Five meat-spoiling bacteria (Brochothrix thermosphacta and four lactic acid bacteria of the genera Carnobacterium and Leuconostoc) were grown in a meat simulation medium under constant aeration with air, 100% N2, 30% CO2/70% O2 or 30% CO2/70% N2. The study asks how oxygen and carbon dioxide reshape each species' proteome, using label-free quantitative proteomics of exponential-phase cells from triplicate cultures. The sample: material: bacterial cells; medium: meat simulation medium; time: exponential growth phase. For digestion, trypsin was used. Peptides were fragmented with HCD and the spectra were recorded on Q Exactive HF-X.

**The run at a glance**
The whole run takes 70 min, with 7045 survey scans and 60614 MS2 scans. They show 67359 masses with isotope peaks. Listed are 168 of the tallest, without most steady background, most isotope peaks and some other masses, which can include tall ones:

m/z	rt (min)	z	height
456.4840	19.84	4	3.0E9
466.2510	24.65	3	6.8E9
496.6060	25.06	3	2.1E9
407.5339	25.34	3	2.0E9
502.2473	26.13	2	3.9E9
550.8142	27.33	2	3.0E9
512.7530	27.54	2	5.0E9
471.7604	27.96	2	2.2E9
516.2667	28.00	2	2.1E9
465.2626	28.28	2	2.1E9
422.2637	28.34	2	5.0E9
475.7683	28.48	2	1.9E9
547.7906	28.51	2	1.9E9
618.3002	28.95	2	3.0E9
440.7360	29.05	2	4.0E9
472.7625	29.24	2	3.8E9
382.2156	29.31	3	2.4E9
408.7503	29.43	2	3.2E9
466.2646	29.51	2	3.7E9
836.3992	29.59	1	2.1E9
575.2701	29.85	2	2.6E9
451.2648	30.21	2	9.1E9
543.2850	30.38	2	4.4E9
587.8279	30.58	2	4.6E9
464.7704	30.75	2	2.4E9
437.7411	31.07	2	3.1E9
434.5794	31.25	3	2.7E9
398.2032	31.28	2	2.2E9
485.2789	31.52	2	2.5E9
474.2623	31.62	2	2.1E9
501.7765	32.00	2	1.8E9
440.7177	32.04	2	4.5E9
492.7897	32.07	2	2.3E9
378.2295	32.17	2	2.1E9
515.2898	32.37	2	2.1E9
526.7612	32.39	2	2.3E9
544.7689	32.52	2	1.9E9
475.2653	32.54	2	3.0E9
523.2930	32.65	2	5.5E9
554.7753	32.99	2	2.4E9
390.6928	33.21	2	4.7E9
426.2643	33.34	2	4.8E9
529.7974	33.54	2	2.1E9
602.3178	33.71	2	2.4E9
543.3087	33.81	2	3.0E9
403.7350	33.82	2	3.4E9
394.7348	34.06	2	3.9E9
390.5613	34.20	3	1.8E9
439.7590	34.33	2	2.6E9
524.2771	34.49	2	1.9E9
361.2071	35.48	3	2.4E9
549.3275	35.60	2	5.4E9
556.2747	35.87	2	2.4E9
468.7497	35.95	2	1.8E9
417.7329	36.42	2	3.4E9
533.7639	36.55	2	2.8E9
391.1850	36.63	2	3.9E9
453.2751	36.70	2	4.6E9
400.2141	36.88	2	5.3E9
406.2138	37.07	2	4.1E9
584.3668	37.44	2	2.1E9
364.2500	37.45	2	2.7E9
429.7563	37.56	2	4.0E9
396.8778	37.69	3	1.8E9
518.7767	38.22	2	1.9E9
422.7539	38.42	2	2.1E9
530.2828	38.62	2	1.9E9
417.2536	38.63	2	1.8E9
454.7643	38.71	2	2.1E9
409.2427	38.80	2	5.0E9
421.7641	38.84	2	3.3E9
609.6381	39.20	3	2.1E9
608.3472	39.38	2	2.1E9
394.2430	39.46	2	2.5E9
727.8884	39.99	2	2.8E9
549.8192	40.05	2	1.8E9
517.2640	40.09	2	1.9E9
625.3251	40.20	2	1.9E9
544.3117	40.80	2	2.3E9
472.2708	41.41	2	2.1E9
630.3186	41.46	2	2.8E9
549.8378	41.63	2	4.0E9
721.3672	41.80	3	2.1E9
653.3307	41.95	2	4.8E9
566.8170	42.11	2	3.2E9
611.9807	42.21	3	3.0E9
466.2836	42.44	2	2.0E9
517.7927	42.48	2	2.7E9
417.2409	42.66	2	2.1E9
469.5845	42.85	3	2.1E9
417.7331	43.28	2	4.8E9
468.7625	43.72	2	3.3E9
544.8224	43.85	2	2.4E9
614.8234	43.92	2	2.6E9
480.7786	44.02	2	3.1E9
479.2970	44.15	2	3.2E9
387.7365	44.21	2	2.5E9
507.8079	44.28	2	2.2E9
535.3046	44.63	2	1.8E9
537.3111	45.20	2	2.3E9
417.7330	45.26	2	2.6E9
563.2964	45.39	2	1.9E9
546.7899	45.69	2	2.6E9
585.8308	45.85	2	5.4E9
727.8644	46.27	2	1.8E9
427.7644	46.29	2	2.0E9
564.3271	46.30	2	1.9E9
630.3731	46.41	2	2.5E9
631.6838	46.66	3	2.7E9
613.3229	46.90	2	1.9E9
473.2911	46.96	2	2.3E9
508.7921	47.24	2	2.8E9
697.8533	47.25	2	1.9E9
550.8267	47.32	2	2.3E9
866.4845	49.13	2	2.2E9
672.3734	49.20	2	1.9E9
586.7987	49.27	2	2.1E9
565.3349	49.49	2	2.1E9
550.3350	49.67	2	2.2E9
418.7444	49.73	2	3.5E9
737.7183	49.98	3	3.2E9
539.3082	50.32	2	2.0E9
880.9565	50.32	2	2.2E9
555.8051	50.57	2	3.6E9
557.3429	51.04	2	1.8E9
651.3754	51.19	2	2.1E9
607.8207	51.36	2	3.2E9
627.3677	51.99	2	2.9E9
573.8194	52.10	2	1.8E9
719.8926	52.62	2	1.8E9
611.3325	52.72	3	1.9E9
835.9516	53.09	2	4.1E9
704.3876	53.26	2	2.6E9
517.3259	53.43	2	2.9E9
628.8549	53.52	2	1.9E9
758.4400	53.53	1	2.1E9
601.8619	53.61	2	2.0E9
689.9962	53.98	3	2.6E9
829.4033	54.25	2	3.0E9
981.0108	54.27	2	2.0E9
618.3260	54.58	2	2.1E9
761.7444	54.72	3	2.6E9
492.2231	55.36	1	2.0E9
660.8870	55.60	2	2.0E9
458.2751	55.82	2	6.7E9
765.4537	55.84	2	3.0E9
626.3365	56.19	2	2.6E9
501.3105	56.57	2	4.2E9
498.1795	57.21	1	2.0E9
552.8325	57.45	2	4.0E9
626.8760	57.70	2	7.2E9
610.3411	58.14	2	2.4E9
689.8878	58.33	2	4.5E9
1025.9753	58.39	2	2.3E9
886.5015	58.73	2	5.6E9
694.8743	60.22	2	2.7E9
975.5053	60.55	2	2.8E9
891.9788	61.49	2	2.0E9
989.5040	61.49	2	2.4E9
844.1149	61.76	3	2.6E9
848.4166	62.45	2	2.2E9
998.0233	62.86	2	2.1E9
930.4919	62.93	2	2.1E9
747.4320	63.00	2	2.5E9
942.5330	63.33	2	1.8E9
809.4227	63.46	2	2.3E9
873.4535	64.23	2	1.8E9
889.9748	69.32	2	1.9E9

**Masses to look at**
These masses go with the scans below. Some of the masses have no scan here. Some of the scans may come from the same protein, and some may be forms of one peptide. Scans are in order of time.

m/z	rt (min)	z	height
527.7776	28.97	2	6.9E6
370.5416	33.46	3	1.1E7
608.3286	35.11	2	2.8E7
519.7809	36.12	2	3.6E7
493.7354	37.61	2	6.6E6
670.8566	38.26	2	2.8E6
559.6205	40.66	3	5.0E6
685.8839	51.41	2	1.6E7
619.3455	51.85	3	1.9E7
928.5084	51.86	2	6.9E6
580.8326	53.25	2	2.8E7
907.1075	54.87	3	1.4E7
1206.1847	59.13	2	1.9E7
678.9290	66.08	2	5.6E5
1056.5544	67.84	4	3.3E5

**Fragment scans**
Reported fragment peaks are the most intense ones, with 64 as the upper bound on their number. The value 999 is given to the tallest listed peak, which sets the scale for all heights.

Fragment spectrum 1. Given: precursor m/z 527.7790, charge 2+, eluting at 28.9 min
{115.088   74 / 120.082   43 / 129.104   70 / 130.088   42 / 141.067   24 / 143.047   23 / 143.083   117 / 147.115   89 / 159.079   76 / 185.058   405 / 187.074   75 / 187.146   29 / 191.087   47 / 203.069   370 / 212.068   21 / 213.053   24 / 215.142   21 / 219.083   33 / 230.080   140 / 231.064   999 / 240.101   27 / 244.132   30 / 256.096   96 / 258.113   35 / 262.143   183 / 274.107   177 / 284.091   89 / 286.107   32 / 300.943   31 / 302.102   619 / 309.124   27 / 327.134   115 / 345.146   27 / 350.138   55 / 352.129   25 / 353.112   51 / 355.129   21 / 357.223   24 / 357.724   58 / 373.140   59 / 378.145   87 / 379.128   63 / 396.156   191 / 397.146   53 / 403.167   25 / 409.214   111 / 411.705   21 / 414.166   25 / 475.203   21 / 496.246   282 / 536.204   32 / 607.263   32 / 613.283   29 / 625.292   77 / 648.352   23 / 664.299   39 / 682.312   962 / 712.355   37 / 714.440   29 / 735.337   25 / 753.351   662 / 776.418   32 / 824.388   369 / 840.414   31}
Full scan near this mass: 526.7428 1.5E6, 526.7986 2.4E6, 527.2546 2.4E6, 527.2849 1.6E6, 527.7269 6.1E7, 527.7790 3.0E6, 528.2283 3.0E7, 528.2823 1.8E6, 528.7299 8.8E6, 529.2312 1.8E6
ID: ITQVM[+15.9949]QYR, 90%
Source protein: Putative gluconeogenesis factor (C122C_0982, A0A9Q3SYB8)
Marked peaks:
- a2, 187.146
- b2, 215.142
- y4, 613.283
- y5, 712.355
- y6, 840.414

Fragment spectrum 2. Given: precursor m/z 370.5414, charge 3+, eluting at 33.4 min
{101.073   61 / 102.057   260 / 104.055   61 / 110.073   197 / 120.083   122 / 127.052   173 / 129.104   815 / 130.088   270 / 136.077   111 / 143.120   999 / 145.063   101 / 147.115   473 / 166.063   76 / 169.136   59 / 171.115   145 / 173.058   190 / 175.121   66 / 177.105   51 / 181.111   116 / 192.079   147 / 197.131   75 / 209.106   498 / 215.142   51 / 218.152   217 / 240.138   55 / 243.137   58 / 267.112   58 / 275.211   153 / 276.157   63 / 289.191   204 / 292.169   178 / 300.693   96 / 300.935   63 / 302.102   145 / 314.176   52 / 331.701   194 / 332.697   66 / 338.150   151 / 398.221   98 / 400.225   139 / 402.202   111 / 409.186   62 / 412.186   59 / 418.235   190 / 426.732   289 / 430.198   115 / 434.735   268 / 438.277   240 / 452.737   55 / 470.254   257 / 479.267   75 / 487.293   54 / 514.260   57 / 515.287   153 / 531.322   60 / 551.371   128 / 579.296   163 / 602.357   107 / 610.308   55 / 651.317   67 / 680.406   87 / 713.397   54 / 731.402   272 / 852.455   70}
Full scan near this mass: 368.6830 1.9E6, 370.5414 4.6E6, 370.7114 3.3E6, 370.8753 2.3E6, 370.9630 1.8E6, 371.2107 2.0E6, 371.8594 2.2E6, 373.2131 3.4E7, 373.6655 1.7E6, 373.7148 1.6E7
ID: GLAHEALEAAK, 99%
Source protein: PTS lactose/cellobiose transporter subunit IIA (C122C_1301, A0A9Q3XT78)
Marked peaks:
- immonium E, 102.057
- immonium H, 110.073
- y1-H2O, 129.104
- y1-NH3, 130.088
- a2, 143.120
- y1, 147.115
- b2, 171.115
- internal AH-CO, 181.111
- internal AH, 209.106
- internal LE-CO, 215.142
- y2, 218.152
- internal LE, 243.137
- internal HE, 267.112
- y3, 289.191
- internal EAL, 314.176
- internal AHE, 338.150
- y4-H2O, 400.225
- internal AHEA, 409.186
- y4, 418.235
- y8 2+, 434.735
- y9 2+, 470.254
- y5, 531.322
- b6, 579.296
- y6, 602.357
- y7-H2O, 713.397
- y7, 731.402

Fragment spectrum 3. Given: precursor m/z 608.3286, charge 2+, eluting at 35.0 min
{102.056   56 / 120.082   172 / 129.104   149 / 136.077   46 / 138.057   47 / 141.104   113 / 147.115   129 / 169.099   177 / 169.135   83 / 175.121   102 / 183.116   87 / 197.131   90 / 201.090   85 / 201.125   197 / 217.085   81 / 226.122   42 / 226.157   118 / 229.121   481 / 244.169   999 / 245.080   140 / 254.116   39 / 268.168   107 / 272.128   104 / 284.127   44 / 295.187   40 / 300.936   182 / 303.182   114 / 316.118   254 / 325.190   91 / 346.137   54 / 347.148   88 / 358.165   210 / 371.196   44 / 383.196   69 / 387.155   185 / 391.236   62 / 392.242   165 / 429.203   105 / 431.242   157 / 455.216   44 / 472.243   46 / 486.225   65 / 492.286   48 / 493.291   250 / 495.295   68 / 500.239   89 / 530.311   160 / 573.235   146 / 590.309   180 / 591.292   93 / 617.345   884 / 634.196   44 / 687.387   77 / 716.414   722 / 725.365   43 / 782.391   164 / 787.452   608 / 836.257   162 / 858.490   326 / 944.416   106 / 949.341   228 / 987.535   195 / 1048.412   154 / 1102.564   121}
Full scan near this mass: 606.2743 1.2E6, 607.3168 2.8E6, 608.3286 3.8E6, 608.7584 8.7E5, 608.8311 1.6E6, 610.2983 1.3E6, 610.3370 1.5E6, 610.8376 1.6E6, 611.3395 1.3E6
ID: LDEAAVSVQGAR, 99%
Source protein: Putative gluconeogenesis factor (C122C_0982, A0A9Q3SYB8)
Marked peaks:
- immonium E, 102.056
- y1, 175.121
- internal EA, 201.090
- a2, 201.125
- internal DE-CO, 217.085
- b2, 229.121
- internal DE, 245.080
- internal EAA-H2O, 254.116
- internal EAA, 272.128
- y3, 303.182
- internal DEA, 316.118
- b3, 358.165
- internal EAAV, 371.196
- internal DEAA, 387.155
- b4, 429.203
- y4, 431.242
- a5, 472.243
- b5, 500.239
- y5, 530.311
- y6, 617.345
- y7, 716.414
- y8, 787.452
- y9, 858.490
- y10, 987.535
- y11, 1102.564

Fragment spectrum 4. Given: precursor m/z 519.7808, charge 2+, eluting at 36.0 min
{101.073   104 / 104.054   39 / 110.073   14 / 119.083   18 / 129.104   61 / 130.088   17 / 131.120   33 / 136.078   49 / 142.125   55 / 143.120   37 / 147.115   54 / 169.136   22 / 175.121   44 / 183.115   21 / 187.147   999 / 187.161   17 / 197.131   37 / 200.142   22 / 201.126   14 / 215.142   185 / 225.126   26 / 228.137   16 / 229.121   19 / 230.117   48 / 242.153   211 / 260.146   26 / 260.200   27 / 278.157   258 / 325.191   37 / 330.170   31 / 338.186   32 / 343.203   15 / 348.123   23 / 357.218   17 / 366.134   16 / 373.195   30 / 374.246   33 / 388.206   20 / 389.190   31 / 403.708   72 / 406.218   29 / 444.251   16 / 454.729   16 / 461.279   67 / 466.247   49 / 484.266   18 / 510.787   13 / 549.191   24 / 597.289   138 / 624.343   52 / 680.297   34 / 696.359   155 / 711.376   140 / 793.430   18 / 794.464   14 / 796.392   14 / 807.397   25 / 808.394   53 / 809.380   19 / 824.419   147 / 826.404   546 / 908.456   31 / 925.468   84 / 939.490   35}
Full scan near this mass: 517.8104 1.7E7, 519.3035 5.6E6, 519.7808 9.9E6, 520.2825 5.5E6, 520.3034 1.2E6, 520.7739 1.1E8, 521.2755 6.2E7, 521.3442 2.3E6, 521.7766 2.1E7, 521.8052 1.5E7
Compared with scan 1, this peptide measures about 16.00 Da lighter. Shared peaks include that scan's b2. Moved by the same mass: scan 1's y4 to 597.289, y5 to 696.359, y6 to 824.419.
ID: ITQVMQYR, 99%
Source protein: Putative gluconeogenesis factor (C122C_0982, A0A9Q3SYB8)
Marked peaks:
- immonium Q, 101.073
- immonium M, 104.054
- immonium Y, 136.078
- y1, 175.121
- a2, 187.147
- b2-H2O, 197.131
- internal QV-CO, 200.142
- b2, 215.142
- internal QV, 228.137
- internal TQ, 230.117
- b3-H2O, 325.191
- y2, 338.186
- b3, 343.203
- y7-NH3 2+, 454.729
- y3, 466.247
- y4, 597.289
- y5, 696.359
- y6-NH3, 807.397
- y6, 824.419
- y7, 925.468
Probable second peptide in the scan: TLDSYSNLK (2+, m/z 520.78): y1 147.115, y2 260.200, b3 330.170, y3 374.246, y4 461.279, y5 624.343, y6 711.376, y7 826.404, y8 939.490

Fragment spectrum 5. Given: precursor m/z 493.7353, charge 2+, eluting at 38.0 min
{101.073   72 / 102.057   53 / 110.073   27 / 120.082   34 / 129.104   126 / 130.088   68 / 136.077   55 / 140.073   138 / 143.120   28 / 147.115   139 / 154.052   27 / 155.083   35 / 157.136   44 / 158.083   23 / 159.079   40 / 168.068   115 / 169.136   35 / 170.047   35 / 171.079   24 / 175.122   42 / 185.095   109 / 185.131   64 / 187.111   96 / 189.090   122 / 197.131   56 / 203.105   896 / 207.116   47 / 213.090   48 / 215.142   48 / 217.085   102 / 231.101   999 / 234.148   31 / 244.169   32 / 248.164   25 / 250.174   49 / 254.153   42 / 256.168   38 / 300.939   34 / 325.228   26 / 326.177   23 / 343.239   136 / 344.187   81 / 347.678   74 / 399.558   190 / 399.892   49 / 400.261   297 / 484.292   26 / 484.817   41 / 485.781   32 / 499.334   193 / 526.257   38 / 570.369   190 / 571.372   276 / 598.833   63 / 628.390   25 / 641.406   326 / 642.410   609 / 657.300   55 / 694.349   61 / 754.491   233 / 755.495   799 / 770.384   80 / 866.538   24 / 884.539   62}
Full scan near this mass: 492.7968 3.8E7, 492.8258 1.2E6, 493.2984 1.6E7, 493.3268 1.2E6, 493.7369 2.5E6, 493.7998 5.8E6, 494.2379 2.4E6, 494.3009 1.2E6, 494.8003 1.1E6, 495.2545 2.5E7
ID: SELMDYTK, 90%
Source protein: SDR family NAD(P)-dependent oxidoreductase (C122C_1294, A0A9Q3SXW8)
Marked peaks:
- immonium E, 102.057
- y1-H2O, 129.104
- y1-NH3, 130.088
- immonium Y, 136.077
- y1, 147.115
- a2, 189.090
- b2, 217.085
- y2, 248.164
- y4, 526.257
- y5, 657.300
- y6, 770.384

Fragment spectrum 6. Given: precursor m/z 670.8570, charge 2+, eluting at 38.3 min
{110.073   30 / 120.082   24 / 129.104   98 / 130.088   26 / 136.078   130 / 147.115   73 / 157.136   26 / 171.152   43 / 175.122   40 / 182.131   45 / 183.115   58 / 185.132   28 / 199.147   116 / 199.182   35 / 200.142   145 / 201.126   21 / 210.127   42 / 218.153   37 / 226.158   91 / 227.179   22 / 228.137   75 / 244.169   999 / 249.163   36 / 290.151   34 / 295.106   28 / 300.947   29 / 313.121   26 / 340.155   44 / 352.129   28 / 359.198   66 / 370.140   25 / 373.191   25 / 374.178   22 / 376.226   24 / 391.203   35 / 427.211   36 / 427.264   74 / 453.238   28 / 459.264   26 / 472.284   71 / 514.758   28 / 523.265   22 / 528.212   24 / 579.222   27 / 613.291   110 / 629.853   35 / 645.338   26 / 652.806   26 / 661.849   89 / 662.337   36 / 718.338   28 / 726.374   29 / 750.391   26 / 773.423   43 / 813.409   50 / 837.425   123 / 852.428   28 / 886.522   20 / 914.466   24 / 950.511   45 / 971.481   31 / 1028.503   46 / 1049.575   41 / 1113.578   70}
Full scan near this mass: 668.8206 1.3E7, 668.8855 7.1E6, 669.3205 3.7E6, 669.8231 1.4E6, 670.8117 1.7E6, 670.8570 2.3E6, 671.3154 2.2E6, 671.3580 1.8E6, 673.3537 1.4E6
ID: QVYISNIM[+15.9949]TQK, 99%
Source protein: Putative gluconeogenesis factor (C122C_0982, A0A9Q3SYB8)
Marked peaks:
- y1-H2O, 129.104
- y1-NH3, 130.088
- immonium Y, 136.078
- y1, 147.115
- a2, 200.142
- b2-H2O, 210.127
- b2, 228.137
- y3-NH3, 359.198
- b3-H2O, 373.191
- b3-NH3, 374.178
- y3, 376.226
- b3, 391.203
- y4-CH4SO, 459.264
- y4, 523.265
- p-H2O 2+, 661.849
- y6, 750.391
- y7-CH4SO, 773.423
- y7, 837.425
- y8, 950.511
- y9-CH4SO, 1049.575
- y9, 1113.578

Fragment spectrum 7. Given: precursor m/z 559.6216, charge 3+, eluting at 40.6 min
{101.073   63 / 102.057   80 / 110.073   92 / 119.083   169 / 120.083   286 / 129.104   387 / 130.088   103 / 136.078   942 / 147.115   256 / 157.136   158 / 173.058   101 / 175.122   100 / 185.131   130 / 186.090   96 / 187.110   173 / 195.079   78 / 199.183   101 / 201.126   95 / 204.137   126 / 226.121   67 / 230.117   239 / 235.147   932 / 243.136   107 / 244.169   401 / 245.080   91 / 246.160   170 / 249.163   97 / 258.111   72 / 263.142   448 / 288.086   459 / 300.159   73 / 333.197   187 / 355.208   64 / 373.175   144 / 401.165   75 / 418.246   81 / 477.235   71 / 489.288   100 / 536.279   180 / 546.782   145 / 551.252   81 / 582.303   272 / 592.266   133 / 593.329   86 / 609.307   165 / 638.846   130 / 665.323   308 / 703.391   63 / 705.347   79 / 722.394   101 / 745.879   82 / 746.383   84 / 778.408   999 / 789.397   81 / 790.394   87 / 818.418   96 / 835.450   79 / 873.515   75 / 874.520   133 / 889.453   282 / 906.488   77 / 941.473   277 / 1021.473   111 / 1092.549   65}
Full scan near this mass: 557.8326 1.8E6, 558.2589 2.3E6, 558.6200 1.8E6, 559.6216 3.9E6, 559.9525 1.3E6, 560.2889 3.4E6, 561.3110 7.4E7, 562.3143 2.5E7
ID: N[+0.9840]GDIIAGEAEITHAHK, 98%
Source protein: Putative gluconeogenesis factor (C122C_0982, A0A9Q3SYB8)
Marked peaks:
- immonium E, 102.057
- immonium H, 110.073
- y1-H2O, 129.104
- y1-NH3, 130.088
- y1, 147.115
- b2, 173.058
- b3, 288.086
- y3, 355.208
- a4, 373.175
- b4, 401.165
- y10 2+, 546.782
- y11 2+, 582.303
- y5, 593.329
- y12 2+, 638.846
- y7-NH3, 818.418
- y7, 835.450
- y8-NH3, 889.453
- y8, 906.488
- y10, 1092.549

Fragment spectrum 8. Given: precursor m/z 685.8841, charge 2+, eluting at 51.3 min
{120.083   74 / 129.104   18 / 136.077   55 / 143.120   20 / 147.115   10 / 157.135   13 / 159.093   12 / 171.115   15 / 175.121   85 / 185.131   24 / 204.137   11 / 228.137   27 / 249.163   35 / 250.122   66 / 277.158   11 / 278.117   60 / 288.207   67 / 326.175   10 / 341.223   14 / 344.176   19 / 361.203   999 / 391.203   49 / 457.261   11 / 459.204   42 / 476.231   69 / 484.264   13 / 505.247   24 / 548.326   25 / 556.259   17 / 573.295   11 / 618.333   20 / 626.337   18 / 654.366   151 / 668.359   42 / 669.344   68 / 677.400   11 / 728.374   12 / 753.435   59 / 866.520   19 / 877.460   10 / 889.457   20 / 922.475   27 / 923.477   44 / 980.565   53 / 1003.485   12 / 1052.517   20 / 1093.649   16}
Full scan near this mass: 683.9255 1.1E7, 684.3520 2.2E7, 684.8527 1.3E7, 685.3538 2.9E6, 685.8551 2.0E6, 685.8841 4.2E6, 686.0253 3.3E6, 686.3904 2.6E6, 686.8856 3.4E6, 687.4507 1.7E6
ID: NYINIVPPGDIR, 99%
Source protein: Putative gluconeogenesis factor (C122C_0982, A0A9Q3SYB8)
Marked peaks:
- immonium Y, 136.077
- y1, 175.121
- a2, 250.122
- b2, 278.117
- y2, 288.207
- internal INI, 341.223
- b3, 391.203
- b4, 505.247
- b5, 618.333
- y6, 654.366
- y7, 753.435
- y8, 866.520
- y9, 980.565
- y10, 1093.649

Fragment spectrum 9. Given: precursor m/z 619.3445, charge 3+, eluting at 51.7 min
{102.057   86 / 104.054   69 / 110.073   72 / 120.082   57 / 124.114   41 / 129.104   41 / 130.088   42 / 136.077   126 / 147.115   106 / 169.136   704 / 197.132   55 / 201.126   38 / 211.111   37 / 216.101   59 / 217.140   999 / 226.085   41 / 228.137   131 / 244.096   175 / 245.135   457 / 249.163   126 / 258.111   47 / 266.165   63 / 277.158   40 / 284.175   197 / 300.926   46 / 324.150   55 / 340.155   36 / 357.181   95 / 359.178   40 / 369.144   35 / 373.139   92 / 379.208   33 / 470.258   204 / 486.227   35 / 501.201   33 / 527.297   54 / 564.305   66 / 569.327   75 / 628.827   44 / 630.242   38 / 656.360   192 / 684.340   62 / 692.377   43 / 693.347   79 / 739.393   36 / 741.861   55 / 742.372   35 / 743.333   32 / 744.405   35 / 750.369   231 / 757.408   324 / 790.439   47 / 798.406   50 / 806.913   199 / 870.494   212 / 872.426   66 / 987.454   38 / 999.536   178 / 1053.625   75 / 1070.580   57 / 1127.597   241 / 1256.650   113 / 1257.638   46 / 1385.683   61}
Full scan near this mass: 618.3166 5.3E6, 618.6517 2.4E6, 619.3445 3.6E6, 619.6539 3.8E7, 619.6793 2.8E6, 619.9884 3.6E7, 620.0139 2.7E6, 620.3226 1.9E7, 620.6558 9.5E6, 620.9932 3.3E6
ID: IYPVSNEPLVLHAEFK, 90%
Source protein: Putative gluconeogenesis factor (C122C_0982, A0A9Q3SYB8)
Marked peaks:
- immonium E, 102.057
- immonium H, 110.073
- immonium F, 120.082
- y1-H2O, 129.104
- y1-NH3, 130.088
- immonium Y, 136.077
- y1, 147.115
- a2, 249.163
- b2, 277.158
- y14 3+, 527.297
- y12 2+, 692.377
- y14 2+, 790.439
- y9, 1053.625

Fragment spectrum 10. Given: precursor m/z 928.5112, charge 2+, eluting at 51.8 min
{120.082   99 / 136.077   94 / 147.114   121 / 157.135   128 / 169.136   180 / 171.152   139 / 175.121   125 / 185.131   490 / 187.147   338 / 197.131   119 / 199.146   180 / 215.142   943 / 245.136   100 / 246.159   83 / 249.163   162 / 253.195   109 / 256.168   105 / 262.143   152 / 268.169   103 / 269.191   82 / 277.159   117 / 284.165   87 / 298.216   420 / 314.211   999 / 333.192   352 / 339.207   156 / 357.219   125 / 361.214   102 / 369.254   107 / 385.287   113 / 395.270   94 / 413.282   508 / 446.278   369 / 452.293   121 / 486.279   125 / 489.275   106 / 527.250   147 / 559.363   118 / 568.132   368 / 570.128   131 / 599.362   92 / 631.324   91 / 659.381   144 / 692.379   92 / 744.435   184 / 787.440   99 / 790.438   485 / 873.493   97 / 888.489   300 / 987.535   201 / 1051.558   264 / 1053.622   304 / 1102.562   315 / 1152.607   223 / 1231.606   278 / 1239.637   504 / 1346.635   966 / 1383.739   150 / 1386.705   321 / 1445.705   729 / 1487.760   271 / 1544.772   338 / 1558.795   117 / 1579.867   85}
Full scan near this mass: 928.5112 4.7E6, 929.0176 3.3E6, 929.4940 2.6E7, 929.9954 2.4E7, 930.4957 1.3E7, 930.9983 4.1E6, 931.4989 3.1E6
Same neutral mass as scan 9, at another charge and at about the same time. Shared peaks include that scan's b2, y1, y9, y12 2+ and y14 2+.
ID: IYPVSNEPLVLHAEFK, 90%
Source protein: Putative gluconeogenesis factor (C122C_0982, A0A9Q3SYB8)
Marked peaks:
- immonium F, 120.082
- immonium Y, 136.077
- y1, 147.114
- a2, 249.163
- b2, 277.159
- y5, 631.324
- y12 2+, 692.379
- y14 2+, 790.438
- y9, 1053.622
- y12, 1383.739
- y14, 1579.867
Probable second peptide in the scan: TLVVVDEDNENAILSAR (2+, m/z 929.49): y1 175.121, b2 215.142, y2 246.159, b3 314.211, y3 333.192, b4 413.282, y4 446.278, y5 559.363, y8 873.493, y9 987.535, y10 1102.562, y11 1231.606, y12 1346.635, y13 1445.705, y14 1544.772

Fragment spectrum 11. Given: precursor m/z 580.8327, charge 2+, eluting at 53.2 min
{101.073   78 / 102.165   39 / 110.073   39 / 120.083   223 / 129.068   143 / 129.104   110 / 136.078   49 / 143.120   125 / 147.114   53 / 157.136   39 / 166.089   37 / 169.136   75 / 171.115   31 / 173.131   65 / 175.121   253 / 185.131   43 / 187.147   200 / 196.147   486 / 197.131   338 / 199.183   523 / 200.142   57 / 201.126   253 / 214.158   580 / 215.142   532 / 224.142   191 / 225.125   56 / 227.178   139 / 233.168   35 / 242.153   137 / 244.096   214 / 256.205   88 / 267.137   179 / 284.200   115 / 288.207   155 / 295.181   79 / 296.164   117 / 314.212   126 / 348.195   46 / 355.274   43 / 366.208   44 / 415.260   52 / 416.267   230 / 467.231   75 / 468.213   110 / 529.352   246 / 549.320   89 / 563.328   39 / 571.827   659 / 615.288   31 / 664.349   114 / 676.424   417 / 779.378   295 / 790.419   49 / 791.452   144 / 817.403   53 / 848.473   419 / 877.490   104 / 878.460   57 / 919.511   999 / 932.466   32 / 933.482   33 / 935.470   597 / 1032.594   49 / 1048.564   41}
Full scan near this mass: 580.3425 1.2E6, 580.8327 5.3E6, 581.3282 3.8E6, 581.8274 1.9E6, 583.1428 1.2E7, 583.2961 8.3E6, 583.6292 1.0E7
ID: QIAGDFLQLR, 99%
Source protein: Putative gluconeogenesis factor (C122C_0982, A0A9Q3SYB8)
Marked peaks:
- a1, 101.073
- immonium F, 120.083
- internal AG, 129.068
- internal IA-CO, 157.136
- y1, 175.121
- internal IA, 185.131
- a2, 214.158
- b2-H2O, 224.142
- b2-NH3, 225.125
- b2, 242.153
- internal AGD, 244.096
- y2, 288.207
- b3-H2O, 295.181
- b3-NH3, 296.164
- y3, 416.267
- b5-H2O, 467.231
- b5-NH3, 468.213
- y4, 529.352
- p-H2O 2+, 571.827
- b6-NH3, 615.288
- y5, 676.424
- y6, 791.452
- y7, 848.473
- y8, 919.511
- y9, 1032.594

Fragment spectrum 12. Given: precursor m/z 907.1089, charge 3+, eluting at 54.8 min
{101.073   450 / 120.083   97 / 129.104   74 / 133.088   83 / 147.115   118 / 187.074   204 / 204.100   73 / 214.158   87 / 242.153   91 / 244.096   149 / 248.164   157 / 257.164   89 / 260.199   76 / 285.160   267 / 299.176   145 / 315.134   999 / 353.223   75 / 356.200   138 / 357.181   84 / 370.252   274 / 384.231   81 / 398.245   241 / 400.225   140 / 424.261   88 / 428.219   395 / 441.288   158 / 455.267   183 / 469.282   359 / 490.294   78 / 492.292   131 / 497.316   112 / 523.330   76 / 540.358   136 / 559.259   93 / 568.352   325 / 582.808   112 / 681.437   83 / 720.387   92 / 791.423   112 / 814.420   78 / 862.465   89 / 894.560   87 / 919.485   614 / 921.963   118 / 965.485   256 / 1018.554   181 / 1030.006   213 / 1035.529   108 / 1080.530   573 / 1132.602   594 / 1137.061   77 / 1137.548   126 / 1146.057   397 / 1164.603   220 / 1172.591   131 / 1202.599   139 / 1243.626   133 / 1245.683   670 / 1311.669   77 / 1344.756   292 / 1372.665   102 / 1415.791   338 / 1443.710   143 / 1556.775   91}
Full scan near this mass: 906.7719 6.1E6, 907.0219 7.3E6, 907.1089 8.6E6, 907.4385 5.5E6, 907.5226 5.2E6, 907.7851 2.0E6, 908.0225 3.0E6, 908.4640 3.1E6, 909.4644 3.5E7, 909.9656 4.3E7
ID: ADQLMTESSQALAEAHNVQSDMLTK selected as M+1, 99%
Source protein: PTS lactose/cellobiose transporter subunit IIA (C122C_1301, A0A9Q3XT78)
Marked peaks:
- immonium Q, 101.073
- y1-H2O, 129.104
- y1, 147.115
- b2, 187.074
- y2, 248.164
- b3, 315.134
- internal DQL, 357.181
- internal QALA, 384.231
- a4, 400.225
- b4, 428.219
- y4, 492.292
- b5, 559.259
- y15 2+, 814.420
- y17 2+, 921.963
- y18 2+, 965.485
- y19 2+, 1030.006
- y9, 1035.529
- y20 2+, 1080.530
- y21-NH3 2+, 1137.548
- y21 2+, 1146.057
- y10, 1172.591
- y22 2+, 1202.599
- y11, 1243.626
- y12, 1372.665
- y13, 1443.710

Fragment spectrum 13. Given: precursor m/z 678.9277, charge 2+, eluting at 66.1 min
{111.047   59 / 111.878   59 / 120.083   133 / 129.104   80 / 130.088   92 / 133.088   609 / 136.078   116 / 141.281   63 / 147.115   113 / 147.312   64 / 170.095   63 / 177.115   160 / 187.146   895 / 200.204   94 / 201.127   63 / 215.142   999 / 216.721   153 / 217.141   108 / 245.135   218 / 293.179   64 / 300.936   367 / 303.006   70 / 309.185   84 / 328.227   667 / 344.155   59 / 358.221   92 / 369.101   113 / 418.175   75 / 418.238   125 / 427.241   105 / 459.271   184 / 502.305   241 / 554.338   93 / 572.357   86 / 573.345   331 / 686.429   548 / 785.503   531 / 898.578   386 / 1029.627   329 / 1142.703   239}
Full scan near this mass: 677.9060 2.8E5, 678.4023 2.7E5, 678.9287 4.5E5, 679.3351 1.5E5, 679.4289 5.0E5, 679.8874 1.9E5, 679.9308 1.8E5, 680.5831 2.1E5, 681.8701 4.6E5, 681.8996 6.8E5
ID: TLLMLVLANQLK, 99%
Source protein: SDR family NAD(P)-dependent oxidoreductase (C122C_1294, A0A9Q3SXW8)
Marked peaks:
- y1-H2O, 129.104
- y1-NH3, 130.088
- y1, 147.115
- a2, 187.146
- b2, 215.142
- internal LM-CO, 217.141
- internal LM, 245.135
- b3, 328.227
- internal LLM, 358.221
- b4, 459.271
- y4, 502.305
- b5-H2O, 554.338
- b5, 572.357
- y5, 573.345
- y6, 686.429
- y7, 785.503
- y8, 898.578
- y9, 1029.627
- y10, 1142.703

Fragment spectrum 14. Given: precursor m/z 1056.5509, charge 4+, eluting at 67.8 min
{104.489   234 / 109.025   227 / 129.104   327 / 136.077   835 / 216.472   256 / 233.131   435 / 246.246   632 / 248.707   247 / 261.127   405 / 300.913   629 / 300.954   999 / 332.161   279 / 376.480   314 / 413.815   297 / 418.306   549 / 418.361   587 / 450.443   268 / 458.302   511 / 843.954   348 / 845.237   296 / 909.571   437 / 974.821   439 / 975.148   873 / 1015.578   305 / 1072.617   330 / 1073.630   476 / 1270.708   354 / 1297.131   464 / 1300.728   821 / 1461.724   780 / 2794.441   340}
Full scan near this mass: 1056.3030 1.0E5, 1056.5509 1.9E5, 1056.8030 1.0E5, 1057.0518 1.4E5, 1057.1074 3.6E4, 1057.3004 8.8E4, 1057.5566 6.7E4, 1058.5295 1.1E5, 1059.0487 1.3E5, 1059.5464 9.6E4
ID: none found

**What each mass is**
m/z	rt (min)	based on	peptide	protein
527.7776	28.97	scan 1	ITQVM[+15.9949]QYR	Putative gluconeogenesis factor (A0A9Q3SYB8)
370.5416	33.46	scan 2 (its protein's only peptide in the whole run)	GLAHEALEAAK	PTS lactose/cellobiose transporter subunit IIA (A0A9Q3XT78) (rests on one peptide)
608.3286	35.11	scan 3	LDEAAVSVQGAR	Putative gluconeogenesis factor (A0A9Q3SYB8)
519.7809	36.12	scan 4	ITQVMQYR	Putative gluconeogenesis factor (A0A9Q3SYB8)
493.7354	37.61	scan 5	SELMDYTK	SDR family NAD(P)-dependent oxidoreductase (A0A9Q3SXW8)
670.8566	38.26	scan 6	QVYISNIM[+15.9949]TQK	Putative gluconeogenesis factor (A0A9Q3SYB8)
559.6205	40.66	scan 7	N[+0.9840]GDIIAGEAEITHAHK	Putative gluconeogenesis factor (A0A9Q3SYB8)
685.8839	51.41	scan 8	NYINIVPPGDIR	Putative gluconeogenesis factor (A0A9Q3SYB8)
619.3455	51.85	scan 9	IYPVSNEPLVLHAEFK	Putative gluconeogenesis factor (A0A9Q3SYB8)
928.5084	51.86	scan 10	IYPVSNEPLVLHAEFK	Putative gluconeogenesis factor (A0A9Q3SYB8)
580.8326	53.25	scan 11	QIAGDFLQLR	Putative gluconeogenesis factor (A0A9Q3SYB8)
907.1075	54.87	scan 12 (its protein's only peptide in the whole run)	ADQLMTESSQALAEAHNVQSDMLTK selected as M+1	PTS lactose/cellobiose transporter subunit IIA (A0A9Q3XT78) (rests on one peptide)
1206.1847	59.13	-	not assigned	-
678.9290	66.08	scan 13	TLLMLVLANQLK	SDR family NAD(P)-dependent oxidoreductase (A0A9Q3SXW8)
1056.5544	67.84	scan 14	not assigned	-

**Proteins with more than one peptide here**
- Scans 1, 3, 4, 6, 7, 8, 9, 10 and 11: 7 peptides of Putative gluconeogenesis factor (C122C_0982, A0A9Q3SYB8). These scans cover residues 48-59, 72-79, 124-155, 218-228 and 281-302 of its 324 residues.
- Scans 2 and 12: 2 peptides of PTS lactose/cellobiose transporter subunit IIA (C122C_1301, A0A9Q3XT78). These scans cover residues 21-31 and 38-62 of its 106 residues.
- Scans 5 and 13: 2 peptides of SDR family NAD(P)-dependent oxidoreductase (C122C_1294, A0A9Q3SXW8). These scans cover residues 150-161 and 177-184 of its 239 residues.